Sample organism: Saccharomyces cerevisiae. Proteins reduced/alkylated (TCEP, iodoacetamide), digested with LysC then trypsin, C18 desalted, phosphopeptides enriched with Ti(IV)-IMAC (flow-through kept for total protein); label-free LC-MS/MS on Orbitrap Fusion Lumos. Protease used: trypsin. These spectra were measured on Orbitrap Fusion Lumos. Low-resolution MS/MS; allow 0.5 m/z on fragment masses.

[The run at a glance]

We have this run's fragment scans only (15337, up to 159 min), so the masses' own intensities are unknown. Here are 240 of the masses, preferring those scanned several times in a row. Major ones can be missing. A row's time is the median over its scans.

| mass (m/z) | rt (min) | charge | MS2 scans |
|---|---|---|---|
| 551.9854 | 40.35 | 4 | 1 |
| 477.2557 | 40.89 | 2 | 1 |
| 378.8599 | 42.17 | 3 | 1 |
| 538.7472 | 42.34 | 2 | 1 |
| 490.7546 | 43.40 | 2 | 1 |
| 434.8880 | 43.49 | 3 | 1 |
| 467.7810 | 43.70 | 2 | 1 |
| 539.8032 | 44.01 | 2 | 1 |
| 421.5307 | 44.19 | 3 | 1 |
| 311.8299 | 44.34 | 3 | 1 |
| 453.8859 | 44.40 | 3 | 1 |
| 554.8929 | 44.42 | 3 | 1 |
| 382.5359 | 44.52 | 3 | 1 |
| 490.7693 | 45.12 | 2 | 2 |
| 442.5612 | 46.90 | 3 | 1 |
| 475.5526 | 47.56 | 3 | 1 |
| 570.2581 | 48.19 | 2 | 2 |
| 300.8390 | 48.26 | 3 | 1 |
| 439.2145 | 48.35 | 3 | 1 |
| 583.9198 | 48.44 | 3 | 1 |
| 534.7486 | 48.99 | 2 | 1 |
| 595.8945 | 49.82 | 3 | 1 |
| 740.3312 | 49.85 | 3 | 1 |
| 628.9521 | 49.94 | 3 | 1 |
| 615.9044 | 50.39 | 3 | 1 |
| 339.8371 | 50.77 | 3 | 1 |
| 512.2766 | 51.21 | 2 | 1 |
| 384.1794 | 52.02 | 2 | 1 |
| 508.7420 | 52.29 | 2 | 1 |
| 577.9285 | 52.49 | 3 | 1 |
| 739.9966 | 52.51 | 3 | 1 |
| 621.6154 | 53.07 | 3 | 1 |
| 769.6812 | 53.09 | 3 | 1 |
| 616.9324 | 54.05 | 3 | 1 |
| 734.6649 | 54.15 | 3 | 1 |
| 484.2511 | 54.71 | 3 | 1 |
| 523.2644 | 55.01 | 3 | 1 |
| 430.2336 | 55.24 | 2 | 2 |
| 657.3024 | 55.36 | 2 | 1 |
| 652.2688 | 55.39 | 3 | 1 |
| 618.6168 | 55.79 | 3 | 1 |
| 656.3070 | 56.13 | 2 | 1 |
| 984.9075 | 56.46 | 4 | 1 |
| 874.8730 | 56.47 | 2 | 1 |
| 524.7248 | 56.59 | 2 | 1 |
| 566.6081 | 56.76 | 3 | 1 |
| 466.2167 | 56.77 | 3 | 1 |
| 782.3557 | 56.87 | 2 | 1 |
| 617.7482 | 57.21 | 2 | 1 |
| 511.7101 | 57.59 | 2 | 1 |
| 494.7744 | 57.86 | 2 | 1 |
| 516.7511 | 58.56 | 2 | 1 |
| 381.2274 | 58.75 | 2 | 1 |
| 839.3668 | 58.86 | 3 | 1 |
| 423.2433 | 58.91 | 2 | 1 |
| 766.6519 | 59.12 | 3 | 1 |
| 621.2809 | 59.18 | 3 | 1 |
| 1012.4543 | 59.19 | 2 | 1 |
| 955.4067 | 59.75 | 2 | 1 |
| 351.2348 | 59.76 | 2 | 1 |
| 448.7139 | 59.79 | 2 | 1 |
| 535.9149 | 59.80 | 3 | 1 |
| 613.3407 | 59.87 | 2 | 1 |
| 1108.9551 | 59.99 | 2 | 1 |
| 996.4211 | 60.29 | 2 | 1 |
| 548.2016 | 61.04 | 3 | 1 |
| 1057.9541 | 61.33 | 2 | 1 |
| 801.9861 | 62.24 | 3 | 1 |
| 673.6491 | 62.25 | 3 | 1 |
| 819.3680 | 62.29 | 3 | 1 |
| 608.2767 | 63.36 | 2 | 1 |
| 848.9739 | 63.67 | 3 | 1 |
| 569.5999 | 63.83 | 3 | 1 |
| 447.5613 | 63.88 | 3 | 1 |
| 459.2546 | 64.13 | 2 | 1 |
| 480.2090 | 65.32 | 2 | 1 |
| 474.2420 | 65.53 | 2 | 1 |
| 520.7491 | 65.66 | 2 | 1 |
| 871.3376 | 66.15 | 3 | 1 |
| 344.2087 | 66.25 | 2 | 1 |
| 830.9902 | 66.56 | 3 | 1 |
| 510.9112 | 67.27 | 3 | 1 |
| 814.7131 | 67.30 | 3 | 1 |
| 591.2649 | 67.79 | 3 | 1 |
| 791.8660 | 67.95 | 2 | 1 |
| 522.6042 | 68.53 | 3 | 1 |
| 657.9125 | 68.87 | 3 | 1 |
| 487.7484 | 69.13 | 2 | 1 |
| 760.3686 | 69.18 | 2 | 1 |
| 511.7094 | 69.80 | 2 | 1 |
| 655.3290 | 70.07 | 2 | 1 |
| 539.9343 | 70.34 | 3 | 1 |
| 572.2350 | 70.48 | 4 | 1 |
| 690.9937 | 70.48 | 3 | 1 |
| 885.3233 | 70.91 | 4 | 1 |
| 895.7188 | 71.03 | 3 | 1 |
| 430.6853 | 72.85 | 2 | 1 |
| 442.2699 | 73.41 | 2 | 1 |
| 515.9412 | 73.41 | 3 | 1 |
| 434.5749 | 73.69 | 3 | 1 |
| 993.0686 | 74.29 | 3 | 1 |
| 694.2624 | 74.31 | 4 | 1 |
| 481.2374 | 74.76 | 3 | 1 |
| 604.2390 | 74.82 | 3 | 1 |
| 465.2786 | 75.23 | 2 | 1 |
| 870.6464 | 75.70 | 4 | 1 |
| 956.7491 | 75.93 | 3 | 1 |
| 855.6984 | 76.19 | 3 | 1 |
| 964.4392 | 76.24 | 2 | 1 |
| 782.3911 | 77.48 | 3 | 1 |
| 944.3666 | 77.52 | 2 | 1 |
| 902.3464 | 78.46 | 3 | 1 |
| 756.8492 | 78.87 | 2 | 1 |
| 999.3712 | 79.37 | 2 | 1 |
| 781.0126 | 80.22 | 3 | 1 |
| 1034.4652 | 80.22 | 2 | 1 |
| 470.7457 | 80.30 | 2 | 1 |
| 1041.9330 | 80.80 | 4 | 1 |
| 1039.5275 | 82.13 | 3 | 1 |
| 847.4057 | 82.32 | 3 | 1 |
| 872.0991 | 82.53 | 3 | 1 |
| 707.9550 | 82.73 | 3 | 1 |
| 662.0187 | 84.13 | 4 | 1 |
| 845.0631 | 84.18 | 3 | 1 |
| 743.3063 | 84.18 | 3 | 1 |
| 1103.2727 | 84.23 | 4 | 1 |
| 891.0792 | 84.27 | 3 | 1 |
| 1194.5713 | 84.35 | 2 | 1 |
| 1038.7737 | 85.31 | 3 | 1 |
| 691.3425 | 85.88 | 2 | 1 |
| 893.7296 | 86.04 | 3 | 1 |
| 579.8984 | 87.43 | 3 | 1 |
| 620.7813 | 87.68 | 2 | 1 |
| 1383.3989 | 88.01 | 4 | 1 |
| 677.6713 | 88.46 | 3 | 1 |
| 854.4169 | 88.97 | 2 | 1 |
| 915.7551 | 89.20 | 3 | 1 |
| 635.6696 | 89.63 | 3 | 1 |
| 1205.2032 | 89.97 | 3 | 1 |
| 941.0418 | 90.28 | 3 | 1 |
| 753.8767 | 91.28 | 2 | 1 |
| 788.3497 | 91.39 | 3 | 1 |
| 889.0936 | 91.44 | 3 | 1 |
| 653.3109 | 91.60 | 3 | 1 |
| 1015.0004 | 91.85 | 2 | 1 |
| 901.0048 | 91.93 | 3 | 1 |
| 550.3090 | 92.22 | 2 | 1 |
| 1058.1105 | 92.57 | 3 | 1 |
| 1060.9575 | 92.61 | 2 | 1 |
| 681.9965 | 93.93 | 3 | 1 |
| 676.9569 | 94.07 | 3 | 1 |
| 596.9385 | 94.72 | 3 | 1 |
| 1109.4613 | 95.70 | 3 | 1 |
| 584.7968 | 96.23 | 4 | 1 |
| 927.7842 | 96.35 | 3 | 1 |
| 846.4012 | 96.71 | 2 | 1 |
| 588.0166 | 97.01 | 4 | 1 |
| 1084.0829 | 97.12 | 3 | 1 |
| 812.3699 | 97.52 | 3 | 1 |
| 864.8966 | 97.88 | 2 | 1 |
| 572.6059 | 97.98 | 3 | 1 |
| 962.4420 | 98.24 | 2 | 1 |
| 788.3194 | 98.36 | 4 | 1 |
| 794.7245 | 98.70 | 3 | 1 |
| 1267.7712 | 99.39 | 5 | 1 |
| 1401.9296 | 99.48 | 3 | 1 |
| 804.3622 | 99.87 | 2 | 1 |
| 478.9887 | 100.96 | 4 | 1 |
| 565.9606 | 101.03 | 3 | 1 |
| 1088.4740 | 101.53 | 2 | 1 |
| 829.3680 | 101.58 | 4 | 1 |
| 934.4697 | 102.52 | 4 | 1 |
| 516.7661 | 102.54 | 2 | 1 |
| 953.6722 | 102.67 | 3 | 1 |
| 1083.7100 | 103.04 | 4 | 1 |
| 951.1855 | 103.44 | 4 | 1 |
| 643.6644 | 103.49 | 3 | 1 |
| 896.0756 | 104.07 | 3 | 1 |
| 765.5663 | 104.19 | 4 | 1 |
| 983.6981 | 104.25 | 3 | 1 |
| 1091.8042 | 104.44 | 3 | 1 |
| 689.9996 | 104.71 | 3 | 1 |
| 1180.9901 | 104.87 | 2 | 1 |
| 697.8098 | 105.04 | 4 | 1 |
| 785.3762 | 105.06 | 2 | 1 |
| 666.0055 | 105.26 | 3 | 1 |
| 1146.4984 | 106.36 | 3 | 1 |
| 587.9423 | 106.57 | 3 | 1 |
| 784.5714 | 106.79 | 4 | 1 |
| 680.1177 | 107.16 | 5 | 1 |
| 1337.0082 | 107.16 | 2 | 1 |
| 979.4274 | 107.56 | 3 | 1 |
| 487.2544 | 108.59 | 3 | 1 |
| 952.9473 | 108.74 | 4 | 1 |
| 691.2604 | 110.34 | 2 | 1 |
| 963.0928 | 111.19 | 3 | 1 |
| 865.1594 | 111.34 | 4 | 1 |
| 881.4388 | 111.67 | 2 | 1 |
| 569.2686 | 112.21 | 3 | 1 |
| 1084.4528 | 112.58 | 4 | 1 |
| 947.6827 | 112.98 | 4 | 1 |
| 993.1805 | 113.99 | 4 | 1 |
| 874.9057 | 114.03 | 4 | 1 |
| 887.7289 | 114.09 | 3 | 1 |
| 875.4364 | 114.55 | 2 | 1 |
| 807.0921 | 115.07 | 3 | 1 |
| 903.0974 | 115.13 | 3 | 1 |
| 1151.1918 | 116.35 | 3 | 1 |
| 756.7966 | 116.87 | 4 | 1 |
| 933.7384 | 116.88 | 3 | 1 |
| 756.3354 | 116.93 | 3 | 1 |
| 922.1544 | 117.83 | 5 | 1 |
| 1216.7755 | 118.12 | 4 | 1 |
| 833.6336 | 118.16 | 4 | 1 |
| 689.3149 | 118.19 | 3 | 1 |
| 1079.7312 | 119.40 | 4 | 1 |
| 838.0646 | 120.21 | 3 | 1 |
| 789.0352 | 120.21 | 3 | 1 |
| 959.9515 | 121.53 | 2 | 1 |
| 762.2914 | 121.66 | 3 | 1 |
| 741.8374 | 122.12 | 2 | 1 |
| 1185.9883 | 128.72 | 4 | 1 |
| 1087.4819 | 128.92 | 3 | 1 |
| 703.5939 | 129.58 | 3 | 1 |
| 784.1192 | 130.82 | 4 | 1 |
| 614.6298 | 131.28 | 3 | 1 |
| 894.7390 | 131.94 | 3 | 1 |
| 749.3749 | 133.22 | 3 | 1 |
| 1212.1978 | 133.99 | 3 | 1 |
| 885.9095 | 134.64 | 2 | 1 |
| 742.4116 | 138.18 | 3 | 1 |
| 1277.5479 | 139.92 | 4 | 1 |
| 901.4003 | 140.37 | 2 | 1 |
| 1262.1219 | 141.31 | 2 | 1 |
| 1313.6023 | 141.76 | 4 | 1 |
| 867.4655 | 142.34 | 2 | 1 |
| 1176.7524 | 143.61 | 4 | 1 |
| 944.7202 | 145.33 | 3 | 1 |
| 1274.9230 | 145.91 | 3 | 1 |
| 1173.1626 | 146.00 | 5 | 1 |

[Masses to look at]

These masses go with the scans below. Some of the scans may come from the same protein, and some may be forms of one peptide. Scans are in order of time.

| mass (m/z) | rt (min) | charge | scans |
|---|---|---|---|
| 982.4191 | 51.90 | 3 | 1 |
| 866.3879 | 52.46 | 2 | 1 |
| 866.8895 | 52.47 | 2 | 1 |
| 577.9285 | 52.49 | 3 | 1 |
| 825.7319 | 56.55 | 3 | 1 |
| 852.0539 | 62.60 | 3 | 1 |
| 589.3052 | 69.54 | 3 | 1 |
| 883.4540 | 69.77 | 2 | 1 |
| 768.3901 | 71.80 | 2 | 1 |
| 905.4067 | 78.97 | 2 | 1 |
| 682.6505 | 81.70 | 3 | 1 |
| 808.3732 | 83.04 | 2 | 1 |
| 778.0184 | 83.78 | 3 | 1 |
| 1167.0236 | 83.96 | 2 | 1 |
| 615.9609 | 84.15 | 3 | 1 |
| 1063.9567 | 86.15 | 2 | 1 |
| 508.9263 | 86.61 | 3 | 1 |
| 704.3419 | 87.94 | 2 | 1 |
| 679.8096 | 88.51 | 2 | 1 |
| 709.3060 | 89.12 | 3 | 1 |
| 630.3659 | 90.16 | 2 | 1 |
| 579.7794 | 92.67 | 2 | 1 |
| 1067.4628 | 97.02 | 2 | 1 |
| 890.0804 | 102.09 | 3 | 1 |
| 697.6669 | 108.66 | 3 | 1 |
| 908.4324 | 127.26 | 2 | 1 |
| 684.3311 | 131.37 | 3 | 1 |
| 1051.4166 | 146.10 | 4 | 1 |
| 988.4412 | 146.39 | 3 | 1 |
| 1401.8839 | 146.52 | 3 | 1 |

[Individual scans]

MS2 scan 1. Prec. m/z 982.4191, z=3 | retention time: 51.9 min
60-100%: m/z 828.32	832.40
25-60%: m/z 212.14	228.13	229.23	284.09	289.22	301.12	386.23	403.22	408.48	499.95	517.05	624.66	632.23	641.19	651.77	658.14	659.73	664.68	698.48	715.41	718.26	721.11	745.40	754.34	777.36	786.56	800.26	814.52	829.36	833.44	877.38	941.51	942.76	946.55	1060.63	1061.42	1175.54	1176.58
Candidate peptides:
1. YHQNN(deam)GIINNDGSNNNDNNNSNNNNR (0.75)
2. YHQN(deam)NGIINNDGSNNNDNNNSNNNNR (0.15)
3. YHQ(deam)NNGIINNDGSNNNDNNNSNNNNR (0.10)
Same sequence; the site is what is uncertain.
Peak identities under the best match:
y_2: 289.22
b_2: 301.12
y_3-NH3: 386.23
y_3: 403.22
y_4: 517.05
b_5: 658.14
y_6: 718.26
b_7: 828.32
b_7 isotope: 829.36
y_7: 832.40
y_7 isotope: 833.44
b_8: 941.51
y_8: 946.55
y_9: 1060.63
y_10: 1175.54

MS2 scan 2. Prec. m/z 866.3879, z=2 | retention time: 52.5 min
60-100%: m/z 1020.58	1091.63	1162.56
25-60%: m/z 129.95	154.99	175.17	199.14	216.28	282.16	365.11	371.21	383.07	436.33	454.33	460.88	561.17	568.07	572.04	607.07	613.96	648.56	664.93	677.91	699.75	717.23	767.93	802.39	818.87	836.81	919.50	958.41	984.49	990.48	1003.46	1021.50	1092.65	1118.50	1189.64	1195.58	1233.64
Candidate peptides:
1. TPTTAAATTTS(ph)SNANSR (0.40)
2. TPTTAAATTT(ph)SSNANSR (0.25)
3. TPTTAAATT(ph)TSSNANSR (0.15)
4. TPTTAAATTTSS(ph)NANSR (0.10)
Same sequence; the site is what is uncertain.
Peak identities under the best match:
y_1: 175.17
b_2: 199.14
b_3-H2O: 282.16
b_5-H2O: 454.33
y_5: 561.17
y_6: 648.56
y_7-H3PO4 or y_14++: 717.23
y_9-H3PO4: 919.50
y_10-H3PO4: 1020.58
y_10-H3PO4 isotope: 1021.50
y_11-H3PO4: 1091.63
y_11-H3PO4 isotope: 1092.65
y_10: 1118.50
y_12-H3PO4: 1162.56
y_11: 1189.64
y_13-H3PO4: 1233.64

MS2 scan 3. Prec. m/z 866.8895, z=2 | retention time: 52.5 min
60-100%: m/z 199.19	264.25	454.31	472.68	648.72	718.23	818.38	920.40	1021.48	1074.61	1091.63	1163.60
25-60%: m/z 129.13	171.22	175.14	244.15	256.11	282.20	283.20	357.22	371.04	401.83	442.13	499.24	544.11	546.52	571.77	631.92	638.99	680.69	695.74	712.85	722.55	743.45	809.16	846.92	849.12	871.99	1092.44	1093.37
Candidate peptides:
1. TPTTAAATTTS(ph)SNANSR picked at isotope +1 (0.35)
2. TPTTAAATTTSS(ph)NANSR picked at isotope +1 (0.15)
3. TPTTAAATTT(ph)SSNANSR picked at isotope +1 (0.15)
Same sequence; the site is what is uncertain.
Peak identities under the best match:
b_5: 472.68
y_6: 648.72

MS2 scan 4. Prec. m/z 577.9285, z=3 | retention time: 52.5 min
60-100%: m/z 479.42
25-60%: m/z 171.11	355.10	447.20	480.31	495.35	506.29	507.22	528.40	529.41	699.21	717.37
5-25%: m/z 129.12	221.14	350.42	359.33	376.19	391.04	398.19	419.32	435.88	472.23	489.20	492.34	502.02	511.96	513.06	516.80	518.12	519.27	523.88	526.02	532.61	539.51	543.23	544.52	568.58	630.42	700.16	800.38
Candidate peptides:
1. TPTTAAATTTSS(ph)NANSR (0.40)
2. TPTTAAATTTS(ph)SNANSR (0.30)
Same sequence; the site is what is uncertain.
Peak identities under the best match:
a_2: 171.11
y_3: 376.19
y_4: 447.20
b_5: 472.23
b_6: 543.23

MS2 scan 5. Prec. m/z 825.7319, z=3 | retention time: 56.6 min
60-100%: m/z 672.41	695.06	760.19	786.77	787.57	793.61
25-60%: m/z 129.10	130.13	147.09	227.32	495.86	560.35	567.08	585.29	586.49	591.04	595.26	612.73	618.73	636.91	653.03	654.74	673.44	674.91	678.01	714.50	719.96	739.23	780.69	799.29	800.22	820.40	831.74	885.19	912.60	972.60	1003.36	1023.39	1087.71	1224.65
Candidate peptides:
1. ETERS(ph)PSSSPIHNATKPEEAVK picked at isotope +1 (0.40)
2. ETERSPSSS(ph)PIHNATKPEEAVK picked at isotope +1 (0.25)
3. ETERSPSS(ph)SPIHNATKPEEAVK picked at isotope +1 (0.10)
4. ETERSPS(ph)SSPIHNATKPEEAVK picked at isotope +1 (0.10)
Same sequence; the site is what is uncertain.
Peak identities under the best match:
y_1-H2O: 129.10
y_1: 147.09
b_5-H3PO4: 585.29
y_11++: 612.73
y_6: 672.41
y_6 isotope: 673.44
b_12++: 695.06
b_14++: 787.57
y_9: 972.60

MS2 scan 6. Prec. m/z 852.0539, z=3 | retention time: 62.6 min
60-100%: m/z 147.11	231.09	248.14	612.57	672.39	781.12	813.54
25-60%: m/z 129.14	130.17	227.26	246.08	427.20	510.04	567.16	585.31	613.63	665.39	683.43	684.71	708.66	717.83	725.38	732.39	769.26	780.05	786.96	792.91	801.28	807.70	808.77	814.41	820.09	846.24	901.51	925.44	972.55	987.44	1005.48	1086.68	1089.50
Candidate peptides:
1. ETERS(ph)PSSS(ph)PIHNATKPEEAVK (0.65)
2. ETERS(ph)PSS(ph)SPIHNATKPEEAVK (0.15)
3. ET(ph)ERSPSSS(ph)PIHNATKPEEAVK (0.05)
4. ETERS(ph)PS(ph)SSPIHNATKPEEAVK (0.05)
Same sequence; the site is what is uncertain.
Peak identities under the best match:
y_1-H2O: 129.14
y_1: 147.11
b_2: 231.09
y_2: 246.08
b_5-H3PO4: 585.31
y_11++: 612.57
y_6: 672.39
y_13++: 717.83
y_19+++: 732.39
y_14++: 801.28
precursor-H2O+++: 846.24
y_8: 901.51
y_9: 972.55
y_10: 1086.68

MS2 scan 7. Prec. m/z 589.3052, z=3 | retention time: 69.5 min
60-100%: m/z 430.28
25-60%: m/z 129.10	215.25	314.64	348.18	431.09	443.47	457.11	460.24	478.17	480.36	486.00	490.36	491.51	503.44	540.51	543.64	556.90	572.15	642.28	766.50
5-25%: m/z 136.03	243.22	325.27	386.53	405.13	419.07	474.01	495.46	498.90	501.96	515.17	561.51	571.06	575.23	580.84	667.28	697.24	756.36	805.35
Candidate peptides:
1. KLSTIVNQSS(ph)PTPASR (0.60)
2. KLSTIVNQSSPT(ph)PASR (0.20)
3. KLSTIVNQS(ph)SPTPASR (0.10)
Same sequence; the site is what is uncertain.
Peak identities under the best match:
y_6++: 314.64
y_4 or b_4: 430.28
precursor-H3PO4+++: 556.90
b_6: 642.28
y_7-H3PO4: 697.24
b_7: 756.36

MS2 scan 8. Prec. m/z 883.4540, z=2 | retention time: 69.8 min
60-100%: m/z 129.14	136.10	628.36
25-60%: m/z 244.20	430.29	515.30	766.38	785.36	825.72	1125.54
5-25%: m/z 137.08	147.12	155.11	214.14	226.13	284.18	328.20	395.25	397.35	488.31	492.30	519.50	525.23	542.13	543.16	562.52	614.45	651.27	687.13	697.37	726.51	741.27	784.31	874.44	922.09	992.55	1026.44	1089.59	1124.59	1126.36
Candidate peptides:
1. KLSTIVNQSS(ph)PTPASR (0.75)
2. KLSTIVNQS(ph)SPTPASR (0.10)
3. KLSTIVNQSSPT(ph)PASR (0.05)
Same sequence; the site is what is uncertain.
Peak identities under the best match:
a_2: 214.14
y_2-H2O: 244.20
y_4 or b_4: 430.29
a_5: 515.30
a_6: 614.45
y_6: 628.36
y_7-H3PO4: 697.37
precursor-H2O++: 874.44
y_10-H3PO4: 1026.44
y_10: 1124.59
y_11-H3PO4: 1125.54
y_11-H3PO4 isotope: 1126.36

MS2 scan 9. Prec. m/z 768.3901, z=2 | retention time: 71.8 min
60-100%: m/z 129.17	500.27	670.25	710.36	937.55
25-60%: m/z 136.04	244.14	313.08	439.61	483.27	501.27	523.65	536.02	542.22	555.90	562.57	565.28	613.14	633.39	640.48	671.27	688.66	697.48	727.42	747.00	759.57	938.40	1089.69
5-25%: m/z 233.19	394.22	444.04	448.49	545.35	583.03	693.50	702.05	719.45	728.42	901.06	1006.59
Candidate peptides:
1. KTTTS(ph)PINIPGGNR (0.65)
2. KTT(ph)TSPINIPGGNR (0.10)
3. KT(ph)TTSPINIPGGNR (0.10)
4. KTTT(ph)SPINIPGGNR (0.05)
Same sequence; the site is what is uncertain.
Peak identities under the best match:
b_3-H2O: 313.08
y_5: 500.27
y_6: 613.14
precursor-H3PO4++: 719.45
y_7: 727.42
y_7 isotope: 728.42
precursor-H2O++: 759.57
y_9: 937.55
y_9 isotope: 938.40
y_10-H3PO4: 1006.59

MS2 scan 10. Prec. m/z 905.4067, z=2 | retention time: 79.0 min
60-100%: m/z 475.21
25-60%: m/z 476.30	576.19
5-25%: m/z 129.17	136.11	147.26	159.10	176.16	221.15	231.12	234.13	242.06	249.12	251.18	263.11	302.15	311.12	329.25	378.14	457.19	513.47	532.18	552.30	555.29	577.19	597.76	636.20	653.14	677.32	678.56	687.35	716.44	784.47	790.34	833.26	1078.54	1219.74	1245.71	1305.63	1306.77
Candidate peptides:
1. FTASSAS(ph)SSNLTTPGSSK (0.45)
2. FTASS(ph)ASSSNLTTPGSSK (0.25)
3. FTASSASS(ph)SNLTTPGSSK (0.10)
4. FTASSASSS(ph)NLTTPGSSK (0.05)
Same sequence; the site is what is uncertain.
Peak identities under the best match:
y_1-H2O: 129.17
a_2: 221.15
b_2-H2O: 231.12
y_2: 234.13
b_2: 249.12
b_3-H2O: 302.15
y_4: 378.14
y_5-H2O: 457.19
y_5: 475.21
y_5 isotope: 476.30
y_6: 576.19
y_6 isotope: 577.19
y_7: 677.32
y_8: 790.34
y_11: 1078.54
y_14-H3PO4: 1305.63
y_14-H3PO4 isotope: 1306.77

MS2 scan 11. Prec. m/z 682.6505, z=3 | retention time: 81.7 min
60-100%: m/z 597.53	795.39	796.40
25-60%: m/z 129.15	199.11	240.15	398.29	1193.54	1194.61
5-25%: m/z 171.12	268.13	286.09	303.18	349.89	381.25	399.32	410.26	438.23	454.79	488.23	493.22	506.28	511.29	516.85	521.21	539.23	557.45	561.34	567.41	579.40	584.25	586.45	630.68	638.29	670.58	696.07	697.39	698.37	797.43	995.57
Candidate peptides:
1. ES(ph)ISGTPTPTSIPHEEQR (0.45)
2. ESISGT(ph)PTPTSIPHEEQR (0.30)
3. ESIS(ph)GTPTPTSIPHEEQR (0.20)
Same sequence; the site is what is uncertain.
Peak identities under the best match:
b_2-H3PO4: 199.11
y_2-NH3: 286.09
y_2: 303.18
y_5++: 349.89
y_6++: 398.29
b_3: 410.26
y_7++: 454.79
b_11-H3PO4++: 521.21
y_4: 561.34
y_16+++: 584.25
y_10++: 597.53
y_6: 795.39
y_6 isotope: 796.40
y_8: 995.57
y_10: 1193.54
y_10 isotope: 1194.61

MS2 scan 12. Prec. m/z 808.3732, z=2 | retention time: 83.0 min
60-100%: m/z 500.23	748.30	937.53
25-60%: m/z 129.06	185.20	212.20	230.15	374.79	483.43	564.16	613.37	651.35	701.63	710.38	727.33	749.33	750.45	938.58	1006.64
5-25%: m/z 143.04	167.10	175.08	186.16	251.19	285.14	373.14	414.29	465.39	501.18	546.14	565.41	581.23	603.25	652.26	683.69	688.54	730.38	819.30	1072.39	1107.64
Candidate peptides:
1. KTT(ph)TS(ph)PINIPGGNR (0.75)
2. KTTT(ph)S(ph)PINIPGGNR (0.15)
3. KT(ph)TTS(ph)PINIPGGNR (0.05)
Same sequence; the site is what is uncertain.
Peak identities under the best match:
y_1: 175.08
b_2-H2O: 212.20
b_2: 230.15
b_4-H3PO4: 414.29
y_5: 500.23
y_5 isotope: 501.18
b_5-H3PO4: 581.23
y_11++: 603.25
y_6: 613.37
y_7-NH3: 710.38
y_7: 727.33
a_6: 748.30
y_9: 937.53
y_9 isotope: 938.58
y_10-H3PO4: 1006.64
y_11-H3PO4: 1107.64

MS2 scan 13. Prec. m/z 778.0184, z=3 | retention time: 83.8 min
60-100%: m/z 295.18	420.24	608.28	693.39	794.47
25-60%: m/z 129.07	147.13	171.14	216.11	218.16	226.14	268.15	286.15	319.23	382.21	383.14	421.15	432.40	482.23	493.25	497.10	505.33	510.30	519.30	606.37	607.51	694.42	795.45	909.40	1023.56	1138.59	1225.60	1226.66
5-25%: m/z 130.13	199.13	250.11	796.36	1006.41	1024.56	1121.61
Candidate peptides:
1. TNS(ph)PQPTSLTSDNDTSSVTTAK (0.70)
2. TNSPQPTSLT(ph)SDNDTSSVTTAK (0.15)
3. TNSPQPTS(ph)LTSDNDTSSVTTAK (0.05)
4. TNSPQPT(ph)SLTSDNDTSSVTTAK (0.05)
Same sequence; the site is what is uncertain.
Peak identities under the best match:
y_1-H2O: 129.07
y_1: 147.13
b_2-NH3: 199.13
b_2: 216.11
y_2: 218.16
y_3: 319.23
b_4-H3PO4: 382.21
b_3: 383.14
y_4: 420.24
y_4 isotope: 421.15
b_10-H3PO4++: 505.33
b_5-H3PO4: 510.30
y_5: 519.30
y_6: 606.37
y_6 isotope: 607.51
b_5: 608.28
y_7: 693.39
y_7 isotope: 694.42
y_8: 794.47
y_8 isotope: 795.45
y_9: 909.40
b_9: 1006.41
y_10: 1023.56
y_10 isotope: 1024.56
y_11-NH3: 1121.61
y_11: 1138.59
y_12: 1225.60
y_12 isotope: 1226.66

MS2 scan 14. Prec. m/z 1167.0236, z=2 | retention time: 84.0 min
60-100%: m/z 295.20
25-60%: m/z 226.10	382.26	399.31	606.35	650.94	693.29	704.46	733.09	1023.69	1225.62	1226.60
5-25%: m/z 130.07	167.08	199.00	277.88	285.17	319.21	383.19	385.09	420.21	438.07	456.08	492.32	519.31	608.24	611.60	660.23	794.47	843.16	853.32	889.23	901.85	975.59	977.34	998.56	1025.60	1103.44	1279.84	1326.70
Candidate peptides:
1. TNS(ph)PQPTSLTSDNDTSSVTTAK picked at isotope +1 (0.95)
Peak identities:
y_1-NH3: 130.07
b_2-NH3: 199.00
b_3-H3PO4: 285.17
y_3: 319.21
b_4-H3PO4: 382.26
y_4: 420.21
y_5: 519.31
y_6: 606.35
b_5: 608.24
y_7: 693.29
y_8: 794.47
y_19++: 975.59
y_10: 1023.69
y_12: 1225.62
y_13: 1326.70

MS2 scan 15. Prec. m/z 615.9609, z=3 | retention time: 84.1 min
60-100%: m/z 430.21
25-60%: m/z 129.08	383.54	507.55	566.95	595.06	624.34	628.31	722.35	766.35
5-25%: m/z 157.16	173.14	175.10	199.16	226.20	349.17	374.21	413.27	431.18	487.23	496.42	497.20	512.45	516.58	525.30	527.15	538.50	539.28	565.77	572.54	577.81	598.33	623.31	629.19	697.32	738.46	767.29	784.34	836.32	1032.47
Candidate peptides:
1. KLS(ph)TIVNQSS(ph)PTPASR (0.65)
2. KLST(ph)IVNQSS(ph)PTPASR (0.30)
Same sequence; the site is what is uncertain.
Peak identities under the best match:
y_1-H2O: 157.16
y_1: 175.10
y_7-H3PO4++: 349.17
y_4-NH3: 413.27
y_4: 430.21
y_4 isotope: 431.18
b_5-H3PO4: 525.30
b_5: 623.31
b_6-H3PO4: 624.34
y_6: 628.31
y_6 isotope: 629.19
y_7-H3PO4: 697.32
b_6: 722.35
b_7-H3PO4: 738.46
b_7 or b_15++: 836.32

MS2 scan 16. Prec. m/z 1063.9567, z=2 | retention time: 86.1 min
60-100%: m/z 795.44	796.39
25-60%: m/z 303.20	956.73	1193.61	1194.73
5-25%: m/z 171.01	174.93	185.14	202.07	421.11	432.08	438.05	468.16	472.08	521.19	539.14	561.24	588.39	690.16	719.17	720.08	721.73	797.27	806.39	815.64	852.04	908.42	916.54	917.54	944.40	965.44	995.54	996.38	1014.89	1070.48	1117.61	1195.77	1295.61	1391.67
Candidate peptides:
1. ES(ph)ISGT(ph)PTPTSIPHEEQR picked at isotope +1 (0.35)
2. ESIS(ph)GT(ph)PTPTSIPHEEQR picked at isotope +1 (0.25)
3. ES(ph)IS(ph)GTPTPTSIPHEEQR picked at isotope +1 (0.15)
4. ESISGT(ph)PT(ph)PTSIPHEEQR picked at isotope +1 (0.10)
Same sequence; the site is what is uncertain.
Peak identities under the best match:
y_2: 303.20
y_3: 432.08
y_4: 561.24
y_10-H2O++: 588.39
y_6: 795.44
y_6 isotope: 796.39
y_14-H2O++: 806.39
y_14++: 815.64
y_7: 908.42
y_8: 995.54
y_8 isotope: 996.38
y_10: 1193.61
y_10 isotope: 1194.73
y_12: 1391.67

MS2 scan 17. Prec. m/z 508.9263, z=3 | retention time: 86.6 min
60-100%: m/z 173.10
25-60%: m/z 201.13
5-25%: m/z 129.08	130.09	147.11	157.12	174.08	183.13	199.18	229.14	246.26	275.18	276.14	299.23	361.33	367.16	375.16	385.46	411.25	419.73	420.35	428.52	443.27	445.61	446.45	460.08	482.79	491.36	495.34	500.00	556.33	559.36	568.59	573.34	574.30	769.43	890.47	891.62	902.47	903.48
Candidate peptides:
1. SLLDC(cam)S(ph)PVQAVKK (0.98)
Peak identities:
y_1-H2O: 129.08
y_1: 147.11
a_2: 173.10
b_2-H2O: 183.13
b_2: 201.13
y_2: 275.18
y_7++: 385.46
b_4-H2O: 411.25
y_8-H3PO4++: 419.73
y_9-H3PO4++: 500.00
y_5-NH3: 556.33
y_5: 573.34
y_7: 769.43

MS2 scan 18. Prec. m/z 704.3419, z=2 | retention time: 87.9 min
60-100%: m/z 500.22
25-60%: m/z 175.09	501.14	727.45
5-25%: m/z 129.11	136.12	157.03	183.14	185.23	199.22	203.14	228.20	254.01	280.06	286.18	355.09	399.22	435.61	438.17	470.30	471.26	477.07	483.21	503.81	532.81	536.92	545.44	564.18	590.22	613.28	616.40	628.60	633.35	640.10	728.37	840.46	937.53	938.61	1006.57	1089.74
Candidate peptides:
1. TTTS(ph)PINIPGGNR (0.95)
Peak identities:
y_1-H2O: 157.03
y_1 or a_2: 175.09
b_2-H2O: 185.23
b_2: 203.14
b_3-H2O: 286.18
b_5-H3PO4: 470.30
y_5-NH3: 483.21
y_5: 500.22
y_5 isotope: 501.14
y_10-H3PO4++: 503.81
y_6: 613.28
y_7: 727.45
y_7 isotope: 728.37
y_8: 840.46
y_9: 937.53
y_9 isotope: 938.61
y_10-H3PO4: 1006.57

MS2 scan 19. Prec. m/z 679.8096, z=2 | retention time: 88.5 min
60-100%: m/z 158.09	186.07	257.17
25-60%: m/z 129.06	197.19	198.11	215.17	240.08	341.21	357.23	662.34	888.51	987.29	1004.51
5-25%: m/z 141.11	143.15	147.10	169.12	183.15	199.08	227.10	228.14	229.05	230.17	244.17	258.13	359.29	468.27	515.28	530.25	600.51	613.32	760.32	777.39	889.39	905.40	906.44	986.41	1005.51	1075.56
Candidate peptides:
1. NAAVQDFGVET(ph)K (0.99)
Peak identities:
y_1-H2O: 129.06
y_1: 147.10
a_2: 158.09
b_2-NH3: 169.12
b_2: 186.07
y_2-H3PO4: 230.17
b_3-NH3: 240.08
b_3: 257.17
y_3-H3PO4: 359.29
y_5-H3PO4: 515.28
y_5: 613.32
y_6-H3PO4: 662.34
y_6: 760.32
y_7-H3PO4: 777.39
y_8-H3PO4: 905.40
y_8-NH3: 986.41
y_9-H3PO4: 1004.51
y_9-H3PO4 isotope: 1005.51
y_10-H3PO4: 1075.56

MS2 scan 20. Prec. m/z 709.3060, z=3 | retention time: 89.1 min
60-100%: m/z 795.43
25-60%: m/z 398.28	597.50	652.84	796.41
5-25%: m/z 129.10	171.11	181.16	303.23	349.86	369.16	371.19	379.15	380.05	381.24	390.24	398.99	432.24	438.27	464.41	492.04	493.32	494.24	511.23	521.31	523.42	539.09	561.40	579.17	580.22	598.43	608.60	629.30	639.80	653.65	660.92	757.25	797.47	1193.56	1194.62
Candidate peptides:
1. ES(ph)ISGT(ph)PTPTSIPHEEQR (0.20)
2. ES(ph)ISGTPT(ph)PTSIPHEEQR (0.20)
3. ESIS(ph)GT(ph)PTPTSIPHEEQR (0.15)
4. ESISGT(ph)PT(ph)PTSIPHEEQR (0.15)
Same sequence; the site is what is uncertain.
Peak identities under the best match:
y_2: 303.23
y_5++: 349.86
y_6++: 398.28
y_3: 432.24
y_4: 561.40
y_10++: 597.50
y_6: 795.43
y_6 isotope: 796.41
y_10: 1193.56
y_10 isotope: 1194.62

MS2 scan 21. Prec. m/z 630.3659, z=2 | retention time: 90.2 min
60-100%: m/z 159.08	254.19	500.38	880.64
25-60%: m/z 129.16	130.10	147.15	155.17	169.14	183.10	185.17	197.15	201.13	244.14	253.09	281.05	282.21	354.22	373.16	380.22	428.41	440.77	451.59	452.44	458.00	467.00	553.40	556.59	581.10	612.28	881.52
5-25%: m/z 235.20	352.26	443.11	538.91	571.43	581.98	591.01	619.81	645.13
Candidate peptides:
1. S(ph)LVPVLAPQKK (0.99)
Peak identities:
y_1-H2O: 129.16
y_1: 147.15
b_2-H3PO4: 183.10
a_2: 253.09
b_2: 281.05
b_3-H3PO4: 282.21
a_3: 352.26
b_3: 380.22
y_8++: 440.77
y_4: 500.38
y_5: 571.43
precursor-H3PO4++: 581.10
y_8: 880.64
y_8 isotope: 881.52

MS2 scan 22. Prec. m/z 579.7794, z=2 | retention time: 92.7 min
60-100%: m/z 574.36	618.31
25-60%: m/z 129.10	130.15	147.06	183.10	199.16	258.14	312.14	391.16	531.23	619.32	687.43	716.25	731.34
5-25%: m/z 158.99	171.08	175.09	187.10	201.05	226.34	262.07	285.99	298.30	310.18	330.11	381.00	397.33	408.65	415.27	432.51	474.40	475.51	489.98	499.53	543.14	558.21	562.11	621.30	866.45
Candidate peptides:
1. ESLISVTS(ph)SR (0.45)
2. ESLISVT(ph)SSR (0.35)
3. ESLIS(ph)VTSSR (0.10)
4. ESLISVTSS(ph)R (0.05)
Same sequence; the site is what is uncertain.
Peak identities under the best match:
y_1: 175.09
b_2-H2O: 199.16
y_2: 262.07
b_3-H2O: 312.14
b_3: 330.11
a_4 or y_7++: 415.27
y_5-H3PO4: 531.23
y_6-H3PO4: 618.31
y_6-H3PO4 isotope: 619.32
y_6: 716.25
y_7-H3PO4: 731.34

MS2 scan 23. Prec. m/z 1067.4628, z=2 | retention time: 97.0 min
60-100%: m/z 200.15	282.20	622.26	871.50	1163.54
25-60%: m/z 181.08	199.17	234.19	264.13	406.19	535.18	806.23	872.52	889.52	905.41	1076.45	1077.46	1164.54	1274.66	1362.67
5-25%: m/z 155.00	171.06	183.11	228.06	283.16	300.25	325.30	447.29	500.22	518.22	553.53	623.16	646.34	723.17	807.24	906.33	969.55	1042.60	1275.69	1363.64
Candidate peptides:
1. NLPTTFAQSGNVS(ph)DSEGDSK (0.85)
2. NLPTTFAQS(ph)GNVSDSEGDSK (0.10)
Same sequence; the site is what is uncertain.
Peak identities under the best match:
a_2: 200.15
b_2: 228.06
y_2: 234.19
b_3: 325.30
y_4: 406.19
y_5-NH3: 518.22
y_5: 535.18
y_6: 622.26
y_6 isotope: 623.16
a_6 or y_13-H3PO4++: 646.34
y_8-H3PO4: 806.23
y_8-H3PO4 isotope: 807.24
y_9-H3PO4 or y_17++: 905.41
y_11-H3PO4: 1076.45
y_11-H3PO4 isotope: 1077.46
y_12-H3PO4: 1163.54
y_12-H3PO4 isotope: 1164.54
y_14-H3PO4: 1362.67
y_14-H3PO4 isotope: 1363.64

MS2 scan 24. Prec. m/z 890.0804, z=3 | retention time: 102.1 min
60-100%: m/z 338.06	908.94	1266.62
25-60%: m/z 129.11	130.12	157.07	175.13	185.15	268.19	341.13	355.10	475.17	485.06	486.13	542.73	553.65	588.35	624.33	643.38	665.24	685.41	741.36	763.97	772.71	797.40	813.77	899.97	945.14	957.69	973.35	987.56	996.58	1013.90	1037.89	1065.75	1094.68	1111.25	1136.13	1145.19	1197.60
Candidate peptides: no reliable match

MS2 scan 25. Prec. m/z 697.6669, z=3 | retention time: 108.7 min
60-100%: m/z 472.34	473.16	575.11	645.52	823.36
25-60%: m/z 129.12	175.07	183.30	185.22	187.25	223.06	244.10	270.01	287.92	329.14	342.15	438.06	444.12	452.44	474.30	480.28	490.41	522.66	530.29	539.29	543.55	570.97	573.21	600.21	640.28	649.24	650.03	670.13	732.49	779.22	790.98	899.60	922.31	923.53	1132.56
Candidate peptides:
1. VGSNT(ph)PRS(ph)PLVSYTPSLR (0.65)
2. VGS(ph)NTPRS(ph)PLVSYTPSLR (0.25)
3. VGS(ph)NT(ph)PRSPLVSYTPSLR (0.05)
Same sequence; the site is what is uncertain.
Peak identities under the best match:
a_2: 129.12
y_1: 175.07
b_3: 244.10
y_4: 472.34
b_5: 539.29
y_5: 573.21
y_7: 823.36
y_8: 922.31
y_10: 1132.56

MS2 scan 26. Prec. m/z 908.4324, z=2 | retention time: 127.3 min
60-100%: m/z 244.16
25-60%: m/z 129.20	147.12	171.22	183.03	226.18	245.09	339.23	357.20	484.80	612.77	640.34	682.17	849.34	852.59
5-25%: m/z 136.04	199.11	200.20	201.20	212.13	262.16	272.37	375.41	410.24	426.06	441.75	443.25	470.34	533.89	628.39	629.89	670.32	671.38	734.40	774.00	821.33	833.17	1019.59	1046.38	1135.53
Candidate peptides:
1. VVSDS(ph)NDGYESLILPK (0.50)
2. VVS(ph)DSNDGYESLILPK (0.45)
Same sequence; the site is what is uncertain.
Peak identities under the best match:
y_1-H2O: 129.20
Y immonium: 136.04
y_1: 147.12
a_2: 171.22
b_2: 199.11
y_2-H2O: 226.18
y_2: 244.16
y_3-H2O: 339.23
y_3: 357.20
y_4: 470.34
y_6: 670.32
b_6: 682.17
y_9: 1019.59
b_11-H3PO4: 1135.53

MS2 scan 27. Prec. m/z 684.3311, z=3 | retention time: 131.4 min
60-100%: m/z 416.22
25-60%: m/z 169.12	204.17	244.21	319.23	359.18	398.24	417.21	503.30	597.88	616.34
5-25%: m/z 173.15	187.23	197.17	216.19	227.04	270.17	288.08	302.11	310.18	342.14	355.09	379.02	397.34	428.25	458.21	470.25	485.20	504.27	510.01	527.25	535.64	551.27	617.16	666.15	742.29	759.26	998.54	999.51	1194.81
Candidate peptides: no confident match

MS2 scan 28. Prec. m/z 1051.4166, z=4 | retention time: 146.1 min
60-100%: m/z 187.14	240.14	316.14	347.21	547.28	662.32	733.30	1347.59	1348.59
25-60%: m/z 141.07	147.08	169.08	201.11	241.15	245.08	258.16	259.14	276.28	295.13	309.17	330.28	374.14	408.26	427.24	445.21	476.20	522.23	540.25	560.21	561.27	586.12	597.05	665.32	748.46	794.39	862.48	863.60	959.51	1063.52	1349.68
Candidate peptides:
1. ADEFDSFPAASAAAAEEEEDDDVDLFGS(ph)DDEEADAEAEK (0.80)
2. ADEFDSFPAAS(ph)AAAAEEEEDDDVDLFGSDDEEADAEAEK (0.10)
Same sequence; the site is what is uncertain.
Peak identities under the best match:
y_1: 147.08
b_2-H2O: 169.08
b_2: 187.14
y_2: 276.28
b_3: 316.14
y_3: 347.21
b_4-H2O: 445.21
y_4: 476.20
y_5: 547.28
b_5-H2O: 560.21
y_6: 662.32
b_6: 665.32
y_7: 733.30
y_8: 862.48
y_8 isotope: 863.60
y_13-H3PO4: 1347.59
y_13-H3PO4 isotope: 1348.59

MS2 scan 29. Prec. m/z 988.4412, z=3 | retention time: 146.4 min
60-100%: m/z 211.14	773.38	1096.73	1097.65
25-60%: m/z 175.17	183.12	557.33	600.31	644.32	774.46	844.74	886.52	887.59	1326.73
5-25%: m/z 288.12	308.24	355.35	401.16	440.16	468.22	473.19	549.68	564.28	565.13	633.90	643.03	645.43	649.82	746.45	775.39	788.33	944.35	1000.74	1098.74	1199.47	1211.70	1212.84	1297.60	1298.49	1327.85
Candidate peptides:
1. IPGEAYDS(ph)EAS(ph)DIEDDPLIESGVILR (0.90)
Peak identities:
y_1: 175.17
a_2: 183.12
b_2: 211.14
y_2: 288.12
y_3: 401.16
a_5: 440.16
b_5: 468.22
y_5: 557.33
y_6: 644.32
y_6 isotope: 645.43
y_7: 773.38
y_7 isotope: 774.46
y_8: 886.52
b_9-H3PO4: 944.35
y_10: 1096.73
y_10 isotope: 1097.65
y_21-H3PO4++: 1199.47
y_11: 1211.70
y_11 isotope: 1212.84
y_12: 1326.73
y_12 isotope: 1327.85

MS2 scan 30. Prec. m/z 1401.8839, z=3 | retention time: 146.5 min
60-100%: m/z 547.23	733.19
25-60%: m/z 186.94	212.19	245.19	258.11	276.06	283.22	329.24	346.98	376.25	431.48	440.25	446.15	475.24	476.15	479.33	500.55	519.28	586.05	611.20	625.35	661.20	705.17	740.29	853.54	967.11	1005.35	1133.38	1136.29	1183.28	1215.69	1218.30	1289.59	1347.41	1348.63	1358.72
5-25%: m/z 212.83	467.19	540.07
Candidate peptides:
1. ADEFDSFPAASAAAAEEEEDDDVDLFGS(ph)DDEEADAEAEK picked at isotope +1 (0.85)
Peak identities:
b_2: 186.94
y_2: 276.06
y_3: 346.98
y_8++: 431.48
y_4: 476.15
y_5: 547.23
y_11++: 611.20
y_7: 733.19
y_15++: 853.54
y_20++ or b_22-H2O++: 1133.38
y_13-H3PO4: 1347.41

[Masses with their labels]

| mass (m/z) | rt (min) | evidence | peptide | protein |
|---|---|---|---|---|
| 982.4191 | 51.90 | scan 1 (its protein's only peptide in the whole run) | YHQNN(deam)GIINNDGSNNNDNNNSNNNNR (site uncertain) | RIM4 (rests on one peptide) |
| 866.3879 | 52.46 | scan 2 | TPTTAAATTTS(ph)SNANSR (site uncertain) | NOT3 |
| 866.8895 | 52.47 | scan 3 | TPTTAAATTTS(ph)SNANSR picked at isotope +1 (only a guess) | NOT3, if the peptide is right |
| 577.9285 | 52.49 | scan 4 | TPTTAAATTTSS(ph)NANSR (only a guess) | NOT3, if the peptide is right |
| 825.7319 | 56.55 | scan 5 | ETERS(ph)PSSSPIHNATKPEEAVK picked at isotope +1 (only a guess) | NOT3, if the peptide is right |
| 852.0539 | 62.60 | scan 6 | ETERS(ph)PSSS(ph)PIHNATKPEEAVK (site uncertain) | NOT3 |
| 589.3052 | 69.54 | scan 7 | KLSTIVNQSS(ph)PTPASR (site uncertain) | GIN4 |
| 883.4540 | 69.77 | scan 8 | KLSTIVNQSS(ph)PTPASR (site uncertain) | GIN4 |
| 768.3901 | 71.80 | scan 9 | KTTTS(ph)PINIPGGNR (site uncertain) | PCL7 |
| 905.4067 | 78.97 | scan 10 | FTASSAS(ph)SSNLTTPGSSK (site uncertain) | GIN4 |
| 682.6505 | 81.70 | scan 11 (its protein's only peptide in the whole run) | ES(ph)ISGTPTPTSIPHEEQR (site uncertain) | YPR172W (rests on one peptide) |
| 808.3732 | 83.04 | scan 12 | KTT(ph)TS(ph)PINIPGGNR (site uncertain) | PCL7 |
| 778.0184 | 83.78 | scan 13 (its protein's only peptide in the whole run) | TNS(ph)PQPTSLTSDNDTSSVTTAK (site uncertain) | DOT1 (rests on one peptide) |
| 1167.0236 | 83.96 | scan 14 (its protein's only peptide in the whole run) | TNS(ph)PQPTSLTSDNDTSSVTTAK picked at isotope +1 | DOT1 (rests on one peptide) |
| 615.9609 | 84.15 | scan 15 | KLS(ph)TIVNQSS(ph)PTPASR (site uncertain) | GIN4 |
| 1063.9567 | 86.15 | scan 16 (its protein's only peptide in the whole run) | ES(ph)ISGT(ph)PTPTSIPHEEQR picked at isotope +1 (site uncertain) | YPR172W (rests on one peptide) |
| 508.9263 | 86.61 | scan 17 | SLLDC(cam)S(ph)PVQAVKK | PCL7 |
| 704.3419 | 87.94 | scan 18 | TTTS(ph)PINIPGGNR | PCL7 |
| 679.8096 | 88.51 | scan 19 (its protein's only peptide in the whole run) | NAAVQDFGVET(ph)K | SSK22 (rests on one peptide) |
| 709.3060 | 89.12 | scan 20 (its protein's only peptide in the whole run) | ES(ph)ISGT(ph)PTPTSIPHEEQR (only a guess) | YPR172W, if the peptide is right (rests on one peptide) |
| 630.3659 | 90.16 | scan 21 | S(ph)LVPVLAPQKK | AIM44 |
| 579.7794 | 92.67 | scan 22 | ESLISVTS(ph)SR (site uncertain) | GIN4 |
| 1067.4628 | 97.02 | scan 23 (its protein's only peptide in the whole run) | NLPTTFAQSGNVS(ph)DSEGDSK (site uncertain) | YIL055C (rests on one peptide) |
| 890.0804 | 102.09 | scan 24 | unassigned | - |
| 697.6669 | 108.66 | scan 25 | VGSNT(ph)PRS(ph)PLVSYTPSLR (site uncertain) | AIM44 |
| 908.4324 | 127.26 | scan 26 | VVSDS(ph)NDGYESLILPK (site uncertain) | GIN4 |
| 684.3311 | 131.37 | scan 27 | unassigned | - |
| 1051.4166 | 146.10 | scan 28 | ADEFDSFPAASAAAAEEEEDDDVDLFGS(ph)DDEEADAEAEK (site uncertain) | EFB1 |
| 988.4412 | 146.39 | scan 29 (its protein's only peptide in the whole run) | IPGEAYDS(ph)EAS(ph)DIEDDPLIESGVILR | TAF7 (rests on one peptide) |
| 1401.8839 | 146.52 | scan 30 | ADEFDSFPAASAAAAEEEEDDDVDLFGS(ph)DDEEADAEAEK picked at isotope +1 | EFB1 |

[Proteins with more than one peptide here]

- Scans 2 and 6: 2 peptides of General negative regulator of transcription subunit 3 (NOT3, P06102). These scans cover residues 318-339 and 431-447 of its 836 residues. Scans 3, 4 and 5 may belong here too.
- Scans 7, 8, 10, 15, 22 and 26: 4 peptides of Serine/threonine-protein kinase GIN4 (GIN4, Q12263). These scans cover residues 405-414, 423-440, 451-466 and 748-763 of its 1142 residues.
- Scans 9, 12, 17 and 18: 3 peptides of PHO85 cyclin-7 (PCL7, P40186). These scans cover residues 9-22 and 64-76 of its 285 residues.
- Scans 21 and 25: 2 peptides of Altered inheritance of mitochondria protein 44 (AIM44, Q99299). These scans cover residues 368-378 and 400-417 of its 758 residues.